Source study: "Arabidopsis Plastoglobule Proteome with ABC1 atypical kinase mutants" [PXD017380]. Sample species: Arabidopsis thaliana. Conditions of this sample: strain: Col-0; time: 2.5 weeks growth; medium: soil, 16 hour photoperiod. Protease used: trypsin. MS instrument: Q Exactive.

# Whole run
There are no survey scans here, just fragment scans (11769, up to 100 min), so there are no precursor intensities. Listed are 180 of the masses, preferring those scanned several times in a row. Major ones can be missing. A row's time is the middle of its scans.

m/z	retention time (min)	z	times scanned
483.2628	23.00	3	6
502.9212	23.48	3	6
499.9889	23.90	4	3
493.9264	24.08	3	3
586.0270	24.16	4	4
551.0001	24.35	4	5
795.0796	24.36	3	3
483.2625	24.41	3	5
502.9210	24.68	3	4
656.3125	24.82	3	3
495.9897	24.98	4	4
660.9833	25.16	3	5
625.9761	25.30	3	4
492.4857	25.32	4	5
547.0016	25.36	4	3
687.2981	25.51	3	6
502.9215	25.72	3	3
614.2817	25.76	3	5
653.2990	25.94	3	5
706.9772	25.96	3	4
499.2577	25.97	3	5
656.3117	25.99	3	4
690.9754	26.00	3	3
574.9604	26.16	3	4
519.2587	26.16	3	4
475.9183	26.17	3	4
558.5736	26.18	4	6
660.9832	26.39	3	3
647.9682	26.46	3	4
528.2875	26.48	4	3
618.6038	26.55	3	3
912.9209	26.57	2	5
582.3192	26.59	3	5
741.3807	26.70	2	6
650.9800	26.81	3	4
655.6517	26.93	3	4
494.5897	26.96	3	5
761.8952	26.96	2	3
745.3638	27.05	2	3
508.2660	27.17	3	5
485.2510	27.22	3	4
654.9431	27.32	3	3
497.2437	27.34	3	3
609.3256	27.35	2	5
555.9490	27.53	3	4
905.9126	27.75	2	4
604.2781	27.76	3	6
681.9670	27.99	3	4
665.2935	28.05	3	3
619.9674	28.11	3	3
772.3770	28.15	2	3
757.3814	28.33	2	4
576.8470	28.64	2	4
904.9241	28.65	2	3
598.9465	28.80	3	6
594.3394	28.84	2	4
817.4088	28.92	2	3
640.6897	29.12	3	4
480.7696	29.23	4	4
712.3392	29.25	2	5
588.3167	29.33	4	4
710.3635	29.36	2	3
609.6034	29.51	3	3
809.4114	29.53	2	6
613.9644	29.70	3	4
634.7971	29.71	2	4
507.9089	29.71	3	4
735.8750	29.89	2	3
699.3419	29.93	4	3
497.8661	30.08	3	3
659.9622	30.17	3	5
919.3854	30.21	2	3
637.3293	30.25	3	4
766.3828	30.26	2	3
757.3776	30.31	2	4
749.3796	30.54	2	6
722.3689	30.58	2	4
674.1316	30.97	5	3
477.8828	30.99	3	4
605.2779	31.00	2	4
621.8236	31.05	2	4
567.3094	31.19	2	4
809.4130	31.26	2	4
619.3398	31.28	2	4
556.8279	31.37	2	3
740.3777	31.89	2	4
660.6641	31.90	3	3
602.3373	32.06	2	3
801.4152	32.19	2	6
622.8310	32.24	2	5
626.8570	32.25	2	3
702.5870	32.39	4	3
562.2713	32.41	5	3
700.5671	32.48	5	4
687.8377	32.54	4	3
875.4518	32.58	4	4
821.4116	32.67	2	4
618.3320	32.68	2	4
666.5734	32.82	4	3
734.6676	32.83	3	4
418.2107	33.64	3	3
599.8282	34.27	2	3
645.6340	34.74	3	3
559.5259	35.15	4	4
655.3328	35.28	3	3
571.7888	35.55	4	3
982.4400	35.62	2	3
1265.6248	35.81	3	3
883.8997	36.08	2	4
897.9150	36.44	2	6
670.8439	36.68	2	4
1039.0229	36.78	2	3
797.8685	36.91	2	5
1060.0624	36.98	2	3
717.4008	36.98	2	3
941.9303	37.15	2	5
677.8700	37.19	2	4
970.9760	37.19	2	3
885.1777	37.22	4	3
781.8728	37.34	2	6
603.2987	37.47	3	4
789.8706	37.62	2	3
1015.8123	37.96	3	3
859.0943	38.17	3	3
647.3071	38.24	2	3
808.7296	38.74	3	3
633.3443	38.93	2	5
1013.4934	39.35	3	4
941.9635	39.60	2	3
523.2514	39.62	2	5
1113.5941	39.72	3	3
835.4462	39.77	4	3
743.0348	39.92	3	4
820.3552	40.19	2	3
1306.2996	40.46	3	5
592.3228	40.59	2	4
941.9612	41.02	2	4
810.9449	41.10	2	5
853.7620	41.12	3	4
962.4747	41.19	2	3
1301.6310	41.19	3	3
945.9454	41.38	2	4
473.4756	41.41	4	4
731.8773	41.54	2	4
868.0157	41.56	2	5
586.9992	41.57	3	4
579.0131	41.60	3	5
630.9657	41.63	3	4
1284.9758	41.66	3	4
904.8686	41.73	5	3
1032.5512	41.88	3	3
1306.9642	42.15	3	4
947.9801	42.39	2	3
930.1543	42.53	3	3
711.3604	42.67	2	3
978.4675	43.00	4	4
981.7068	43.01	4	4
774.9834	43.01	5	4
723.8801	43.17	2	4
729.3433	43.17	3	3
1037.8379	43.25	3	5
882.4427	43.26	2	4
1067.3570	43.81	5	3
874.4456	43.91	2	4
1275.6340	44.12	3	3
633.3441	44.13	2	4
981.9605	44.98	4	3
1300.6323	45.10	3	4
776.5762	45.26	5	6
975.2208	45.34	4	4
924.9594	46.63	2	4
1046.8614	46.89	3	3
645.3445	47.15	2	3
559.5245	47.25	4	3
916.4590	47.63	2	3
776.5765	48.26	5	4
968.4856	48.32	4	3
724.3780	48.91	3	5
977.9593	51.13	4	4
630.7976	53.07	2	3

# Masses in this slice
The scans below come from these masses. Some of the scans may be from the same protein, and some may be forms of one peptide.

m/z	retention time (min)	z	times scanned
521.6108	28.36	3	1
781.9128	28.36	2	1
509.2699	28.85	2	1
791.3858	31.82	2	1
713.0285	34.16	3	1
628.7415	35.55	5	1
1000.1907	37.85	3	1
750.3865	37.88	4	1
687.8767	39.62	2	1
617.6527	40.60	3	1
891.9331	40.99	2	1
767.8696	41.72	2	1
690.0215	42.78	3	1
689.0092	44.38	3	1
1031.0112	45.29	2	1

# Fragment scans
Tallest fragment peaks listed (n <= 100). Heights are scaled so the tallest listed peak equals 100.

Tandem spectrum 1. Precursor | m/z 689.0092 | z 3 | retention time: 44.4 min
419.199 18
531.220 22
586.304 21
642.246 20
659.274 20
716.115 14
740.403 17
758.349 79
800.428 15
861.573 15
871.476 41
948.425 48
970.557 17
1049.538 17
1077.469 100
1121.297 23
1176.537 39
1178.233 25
Rank 1: AATGFGVATLVEW[Trp->Kynurenin]VQNHSSS
P(correct): 40%
Source protein: Leucine aminopeptidase 2, chloroplastic (LAP2, Q944P7), if the peptide is right
Ion assignments: 419.199 [internal VEW[Trp->Kynurenin]] | 531.220 [y5] | 586.304 [b7-H2O] | 659.274 [y6] | 758.349 [y7] | 871.476 [b10-H2O] | 948.425 [y8] | 1077.469 [y9] | 1176.537 [y10]

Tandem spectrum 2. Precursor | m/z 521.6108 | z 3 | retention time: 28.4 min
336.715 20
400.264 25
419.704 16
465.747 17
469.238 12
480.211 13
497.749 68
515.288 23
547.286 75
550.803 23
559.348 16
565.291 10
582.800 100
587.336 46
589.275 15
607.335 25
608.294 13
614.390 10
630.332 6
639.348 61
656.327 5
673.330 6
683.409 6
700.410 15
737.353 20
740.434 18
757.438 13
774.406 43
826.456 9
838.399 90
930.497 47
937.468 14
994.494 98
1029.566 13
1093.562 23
Rank 1: GDILAVGVTEKDM[Oxidation]AK
P(correct): 99%
Source protein: Leucine aminopeptidase 2, chloroplastic (LAP2, Q944P7) (or a close relative)
Ion assignments: 419.704 [y7 2+] | 465.747 [y9-CH4SO 2+] | 469.238 [y8 2+] | 480.211 [y4] | 497.749 [y9 2+] | 547.286 [y10 2+] | 550.803 [y11-CH4SO 2+] | 582.800 [y11 2+] | 630.332 [y12-H2O 2+] | 639.348 [y12 2+] | 673.330 [b13 2+] | 737.353 [y6] | 774.406 [y7-CH4SO] | 826.456 [b9] | 838.399 [y7] | 930.497 [y9-CH4SO] | 937.468 [y8] | 994.494 [y9] | 1029.566 [y10-CH4SO] | 1093.562 [y10]

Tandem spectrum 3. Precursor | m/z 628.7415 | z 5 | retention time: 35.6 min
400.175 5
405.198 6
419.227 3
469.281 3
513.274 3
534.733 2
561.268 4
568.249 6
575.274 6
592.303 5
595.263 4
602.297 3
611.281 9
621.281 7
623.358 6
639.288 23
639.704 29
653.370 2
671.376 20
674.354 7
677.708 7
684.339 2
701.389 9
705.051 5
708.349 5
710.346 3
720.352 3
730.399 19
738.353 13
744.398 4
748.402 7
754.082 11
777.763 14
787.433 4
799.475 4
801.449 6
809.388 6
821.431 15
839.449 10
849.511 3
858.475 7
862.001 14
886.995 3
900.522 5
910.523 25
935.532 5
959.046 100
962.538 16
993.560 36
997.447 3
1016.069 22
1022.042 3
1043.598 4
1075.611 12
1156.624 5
Rank 1: M[Oxidation]GSYLAVAAASANPPHFIHLIYKPSSGPVK
P(correct): 90%
Source protein: Leucine aminopeptidase 2, chloroplastic (LAP2, Q944P7) (or a close relative)
Ion assignments: 469.281 [y5-H2O] | 568.249 [b5] | 621.281 [b6-H2O] | 639.288 [b6] | 639.704 [y17 3+] | 653.370 [y7-H2O] | 671.376 [y7] | 674.354 [b7-CH4SO] | 677.708 [y18 3+] | 701.389 [y19 3+] | 720.352 [b7-H2O] | 730.399 [y20 3+] | 738.353 [b7] | 754.082 [y21 3+] | 777.763 [y22 3+] | 799.475 [y8] | 801.449 [y23 3+] | 809.388 [b8] | 862.001 [y15 2+] | 910.523 [y16 2+] | 959.046 [y17 2+] | 962.538 [y9] | 1016.069 [y18 2+] | 1075.611 [y10]

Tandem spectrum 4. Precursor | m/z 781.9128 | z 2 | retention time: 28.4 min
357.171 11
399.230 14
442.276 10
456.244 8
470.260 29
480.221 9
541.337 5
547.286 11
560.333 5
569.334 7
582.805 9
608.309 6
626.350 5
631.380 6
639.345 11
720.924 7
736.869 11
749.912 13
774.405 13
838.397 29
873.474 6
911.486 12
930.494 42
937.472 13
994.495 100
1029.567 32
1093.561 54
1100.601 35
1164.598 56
The same neutral mass as scan 2, in a different charge state and at about the same time. The peaks in common include that scan's y4, y7, y8, y9, y10, y10 2+, y11 2+ and y12 2+.
Rank 1: GDILAVGVTEKDM[Oxidation]AK
P(correct): 99%
Source protein: Leucine aminopeptidase 2, chloroplastic (LAP2, Q944P7) (or a close relative)
Ion assignments: 399.230 [b4] | 470.260 [b5] | 480.221 [y4] | 541.337 [a6] | 547.286 [y10 2+] | 569.334 [b6] | 582.805 [y11 2+] | 608.309 [y5] | 626.350 [b7] | 639.345 [y12 2+] | 749.912 [precursor-CH4SO 2+] | 774.405 [y7-CH4SO] | 838.397 [y7] | 873.474 [y8-CH4SO] | 930.494 [y9-CH4SO] | 937.472 [y8] | 994.495 [y9] | 1029.567 [y10-CH4SO] | 1093.561 [y10] | 1100.601 [y11-CH4SO] | 1164.598 [y11]

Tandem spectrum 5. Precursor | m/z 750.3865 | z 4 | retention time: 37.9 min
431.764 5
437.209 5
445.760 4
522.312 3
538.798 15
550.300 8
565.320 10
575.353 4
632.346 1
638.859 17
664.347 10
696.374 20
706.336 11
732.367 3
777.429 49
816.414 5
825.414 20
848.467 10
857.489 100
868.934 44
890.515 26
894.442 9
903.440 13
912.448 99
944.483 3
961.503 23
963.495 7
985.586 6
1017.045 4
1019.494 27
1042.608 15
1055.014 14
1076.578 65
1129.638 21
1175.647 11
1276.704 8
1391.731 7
Rank 1: LDAHLGGLLADVSSEEDFSGKPGQSTVLR
P(correct): 99%
Source protein: Leucine aminopeptidase 2, chloroplastic (LAP2, Q944P7)
Ion assignments: 445.760 [b9 2+] | 538.798 [b11 2+] | 550.300 [b5] | 565.320 [y11 2+] | 575.353 [y5] | 638.859 [y12 2+] | 664.347 [b7] | 696.374 [y13 2+] | 777.429 [b8] | 816.414 [y15-H2O 2+] | 825.414 [y15 2+] | 857.489 [y8] | 868.934 [y16 2+] | 890.515 [b9] | 903.440 [y17-H2O 2+] | 912.448 [y17 2+] | 985.586 [y9] | 1019.494 [y19 2+] | 1042.608 [y10] | 1055.014 [y20 2+] | 1076.578 [b11] | 1129.638 [y11] | 1175.647 [b12] | 1276.704 [y12] | 1391.731 [y13]

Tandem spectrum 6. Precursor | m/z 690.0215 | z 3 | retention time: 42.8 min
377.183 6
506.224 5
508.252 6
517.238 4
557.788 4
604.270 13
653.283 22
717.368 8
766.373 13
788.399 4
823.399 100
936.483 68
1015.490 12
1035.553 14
Rank 1: LC[Propionamide]SASAIASGTVLGLFEDSR
P(correct): 65%
Source protein: Leucine aminopeptidase 2, chloroplastic (LAP2, Q944P7), if the peptide is right
Ion assignments: 377.183 [y3] | 506.224 [y4] | 604.270 [b6] | 653.283 [y5] | 717.368 [b7] | 766.373 [y6] | 788.399 [b8] | 823.399 [y7] | 936.483 [y8] | 1015.490 [b11-H2O] | 1035.553 [y9]

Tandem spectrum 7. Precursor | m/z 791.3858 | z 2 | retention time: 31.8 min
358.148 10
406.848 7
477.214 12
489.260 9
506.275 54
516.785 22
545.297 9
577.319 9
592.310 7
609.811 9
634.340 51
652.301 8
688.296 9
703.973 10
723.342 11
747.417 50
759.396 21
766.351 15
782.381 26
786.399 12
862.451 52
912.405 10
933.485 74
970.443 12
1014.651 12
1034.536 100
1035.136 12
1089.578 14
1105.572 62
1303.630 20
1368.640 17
Rank 1: TLDM[Oxidation]ATADLGAPAYR
P(correct): 99%
Source protein: Serine--tRNA ligase, chloroplastic/mitochondrial (OVA7, Q8RWT8)
Ion assignments: 477.214 [b4] | 506.275 [y4] | 577.319 [y5] | 634.340 [y6] | 747.417 [y7] | 782.381 [precursor-H2O 2+] | 862.451 [y8] | 933.485 [y9] | 1034.536 [y10] | 1105.572 [y11]

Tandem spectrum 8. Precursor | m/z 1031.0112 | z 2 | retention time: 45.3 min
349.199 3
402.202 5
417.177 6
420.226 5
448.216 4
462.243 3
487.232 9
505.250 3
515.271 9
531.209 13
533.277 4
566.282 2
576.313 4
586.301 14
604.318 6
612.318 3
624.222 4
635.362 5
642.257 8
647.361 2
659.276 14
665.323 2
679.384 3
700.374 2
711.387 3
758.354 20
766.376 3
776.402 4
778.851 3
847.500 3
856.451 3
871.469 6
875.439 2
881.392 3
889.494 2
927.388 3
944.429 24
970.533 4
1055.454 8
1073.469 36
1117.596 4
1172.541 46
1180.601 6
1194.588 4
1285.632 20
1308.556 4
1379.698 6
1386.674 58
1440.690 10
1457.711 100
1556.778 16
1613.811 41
Rank 1: AATGFGVATLVEWVQNHSSS
P(correct): 99%
Source protein: Leucine aminopeptidase 2, chloroplastic (LAP2, Q944P7)
Ion assignments: 417.177 [y4] | 420.226 [a5] | 448.216 [b5] | 487.232 [b6-H2O] | 505.250 [b6] | 531.209 [y5] | 586.301 [b7-H2O] | 604.318 [b7] | 642.257 [y6-NH3] | 659.276 [y6] | 758.354 [y7] | 776.402 [b9] | 871.469 [b10-H2O] | 889.494 [b10] | 927.388 [y8-NH3] | 944.429 [y8] | 970.533 [b11-H2O] | 1055.454 [y9-H2O] | 1073.469 [y9] | 1117.596 [b12] | 1172.541 [y10] | 1285.632 [y11] | 1386.674 [y12] | 1440.690 [y13-NH3] | 1457.711 [y13] | 1556.778 [y14] | 1613.811 [y15]

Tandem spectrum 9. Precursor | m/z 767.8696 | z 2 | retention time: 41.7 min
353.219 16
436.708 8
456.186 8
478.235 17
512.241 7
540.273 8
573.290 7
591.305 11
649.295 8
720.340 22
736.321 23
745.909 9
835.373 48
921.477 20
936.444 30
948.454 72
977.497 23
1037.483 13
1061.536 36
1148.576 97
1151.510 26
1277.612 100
Rank 1: AWESLLDELSDEK
P(correct): 99%
Source protein: Probable 2-carboxy-D-arabinitol-1-phosphatase (At5g22620, Q9FNJ9)
Ion assignments: 456.186 [b4-H2O] | 573.290 [y5-H2O] | 591.305 [y5] | 720.340 [y6] | 835.373 [y7] | 948.454 [y8] | 1061.536 [y9] | 1148.576 [y10] | 1277.612 [y11]

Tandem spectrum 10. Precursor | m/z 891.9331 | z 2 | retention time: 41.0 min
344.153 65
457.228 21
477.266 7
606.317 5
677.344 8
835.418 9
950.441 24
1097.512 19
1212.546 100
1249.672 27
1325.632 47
Rank 1: DLDLIDFDSAAEVSGSK selected as M+1
P(correct): 99%
Source protein: Serine--tRNA ligase, chloroplastic/mitochondrial (OVA7, Q8RWT8)
Ion assignments: 457.228 [b4] | 477.266 [y5] | 606.317 [y6] | 677.344 [y7] | 835.418 [y9] | 950.441 [y10] | 1097.512 [y11] | 1212.546 [y12] | 1325.632 [y13]

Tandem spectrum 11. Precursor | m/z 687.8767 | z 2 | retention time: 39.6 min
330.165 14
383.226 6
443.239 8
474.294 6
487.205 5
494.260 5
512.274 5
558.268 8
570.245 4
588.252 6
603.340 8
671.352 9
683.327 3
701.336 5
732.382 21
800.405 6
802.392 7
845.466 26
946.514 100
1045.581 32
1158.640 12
Rank 1: ESLVTLEEDLVK
P(correct): 99%
Source protein: Serine--tRNA ligase, chloroplastic/mitochondrial (OVA7, Q8RWT8)
Ion assignments: 330.165 [b3] | 474.294 [y4] | 487.205 [internal LEED] | 512.274 [b5-H2O] | 603.340 [y5] | 732.382 [y6] | 845.466 [y7] | 946.514 [y8] | 1045.581 [y9]

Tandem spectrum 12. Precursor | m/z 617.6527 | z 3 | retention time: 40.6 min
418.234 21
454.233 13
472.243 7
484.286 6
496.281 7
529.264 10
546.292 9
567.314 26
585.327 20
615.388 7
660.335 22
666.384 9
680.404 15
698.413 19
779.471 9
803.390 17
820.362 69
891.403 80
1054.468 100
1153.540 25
Rank 1: LTLADALVYAC[Carbamidomethyl]NQGVDK
P(correct): 99%
Source protein: Leucine aminopeptidase 2, chloroplastic (LAP2, Q944P7) (or a close relative)
Ion assignments: 418.234 [y4] | 496.281 [b5-H2O] | 529.264 [y5-NH3] | 546.292 [y5] | 567.314 [b6-H2O] | 585.327 [b6] | 660.335 [y6] | 680.404 [b7-H2O] | 698.413 [b7] | 779.471 [b8-H2O] | 820.362 [y7] | 891.403 [y8] | 1054.468 [y9] | 1153.540 [y10]

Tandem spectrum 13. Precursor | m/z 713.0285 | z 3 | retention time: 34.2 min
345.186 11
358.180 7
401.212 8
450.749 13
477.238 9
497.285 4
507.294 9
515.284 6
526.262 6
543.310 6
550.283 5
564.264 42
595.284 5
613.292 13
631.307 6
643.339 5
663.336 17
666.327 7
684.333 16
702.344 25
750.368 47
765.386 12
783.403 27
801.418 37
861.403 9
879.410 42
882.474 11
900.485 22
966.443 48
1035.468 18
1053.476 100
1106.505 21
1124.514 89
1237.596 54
Rank 1: ASQASSVAVVLASSESVSNESK
P(correct): 99%
Source protein: Leucine aminopeptidase 2, chloroplastic (LAP2, Q944P7)
Ion assignments: 477.238 [y4] | 564.264 [y5] | 613.292 [b7-H2O] | 631.307 [b7] | 663.336 [y6] | 684.333 [b8-H2O] | 702.344 [b8] | 750.368 [y7] | 783.403 [b9-H2O] | 801.418 [b9] | 861.403 [y8-H2O] | 879.410 [y8] | 882.474 [b10-H2O] | 900.485 [b10] | 966.443 [y9] | 1035.468 [y10-H2O] | 1053.476 [y10] | 1106.505 [y11-H2O] | 1124.514 [y11] | 1237.596 [y12]

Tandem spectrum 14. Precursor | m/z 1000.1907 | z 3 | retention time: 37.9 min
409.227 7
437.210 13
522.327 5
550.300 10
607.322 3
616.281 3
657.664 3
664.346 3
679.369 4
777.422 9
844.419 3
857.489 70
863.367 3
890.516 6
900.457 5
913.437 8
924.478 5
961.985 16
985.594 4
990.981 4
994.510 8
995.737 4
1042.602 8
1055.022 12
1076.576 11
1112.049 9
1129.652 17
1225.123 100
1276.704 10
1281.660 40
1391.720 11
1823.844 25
The same neutral mass as scan 5, in a different charge state and at about the same time. Recurring here: scan 5's b11, y8, y9, y10, y11, y12, y13 and y20 2+.
Rank 1: LDAHLGGLLADVSSEEDFSGKPGQSTVLR
P(correct): 90%
Source protein: Leucine aminopeptidase 2, chloroplastic (LAP2, Q944P7)
Ion assignments: 437.210 [b4] | 550.300 [b5] | 607.322 [b6] | 664.346 [b7] | 777.422 [b8] | 857.489 [y8] | 890.516 [b9] | 900.457 [y26 3+] | 961.985 [y18 2+] | 985.594 [y9] | 994.510 [precursor-NH3 3+] | 1042.602 [y10] | 1055.022 [y20 2+] | 1076.576 [b11] | 1129.652 [y11] | 1225.123 [y24 2+] | 1276.704 [y12] | 1281.660 [y25 2+] | 1391.720 [y13] | 1823.844 [y17]

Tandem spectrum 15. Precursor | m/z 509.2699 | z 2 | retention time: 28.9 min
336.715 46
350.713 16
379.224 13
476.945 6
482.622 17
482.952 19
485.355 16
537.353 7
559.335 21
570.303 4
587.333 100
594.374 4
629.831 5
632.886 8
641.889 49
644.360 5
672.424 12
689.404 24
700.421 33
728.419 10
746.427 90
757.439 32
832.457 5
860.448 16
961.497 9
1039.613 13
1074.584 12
Rank 1: none found

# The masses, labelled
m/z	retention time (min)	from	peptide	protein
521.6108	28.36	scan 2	GDILAVGVTEKDM[Oxidation]AK	LAP2 (or a close relative)
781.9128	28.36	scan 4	GDILAVGVTEKDM[Oxidation]AK	LAP2 (or a close relative)
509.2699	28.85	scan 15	unknown	-
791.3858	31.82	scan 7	TLDM[Oxidation]ATADLGAPAYR	OVA7
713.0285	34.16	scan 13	ASQASSVAVVLASSESVSNESK	LAP2
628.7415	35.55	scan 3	M[Oxidation]GSYLAVAAASANPPHFIHLIYKPSSGPVK	LAP2 (or a close relative)
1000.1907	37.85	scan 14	LDAHLGGLLADVSSEEDFSGKPGQSTVLR	LAP2
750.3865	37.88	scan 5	LDAHLGGLLADVSSEEDFSGKPGQSTVLR	LAP2
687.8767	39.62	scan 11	ESLVTLEEDLVK	OVA7
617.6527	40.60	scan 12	LTLADALVYAC[Carbamidomethyl]NQGVDK	LAP2 (or a close relative)
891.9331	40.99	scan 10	DLDLIDFDSAAEVSGSK selected as M+1	OVA7
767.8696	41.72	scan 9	AWESLLDELSDEK	At5g22620
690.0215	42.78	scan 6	LC[Propionamide]SASAIASGTVLGLFEDSR (uncertain)	LAP2, if the peptide is right
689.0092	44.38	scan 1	AATGFGVATLVEW[Trp->Kynurenin]VQNHSSS (only a guess)	LAP2, if the peptide is right
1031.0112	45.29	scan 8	AATGFGVATLVEWVQNHSSS	LAP2

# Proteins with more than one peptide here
- Scans 2, 3, 4, 5, 8, 12, 13 and 14: 6 peptides of Leucine aminopeptidase 2, chloroplastic (LAP2, Q944P7). These scans cover residues 93-107, 121-149, 186-207, 314-343, 441-457 and 564-583 of its 583 residues. 3 of the peptides could also come from a close relative. Scans 1 and 6 may belong here too.
- Scans 7, 10 and 11: 3 peptides of Serine--tRNA ligase, chloroplastic/mitochondrial (OVA7, Q8RWT8). These scans cover residues 156-167, 220-236 and 393-407 of its 514 residues.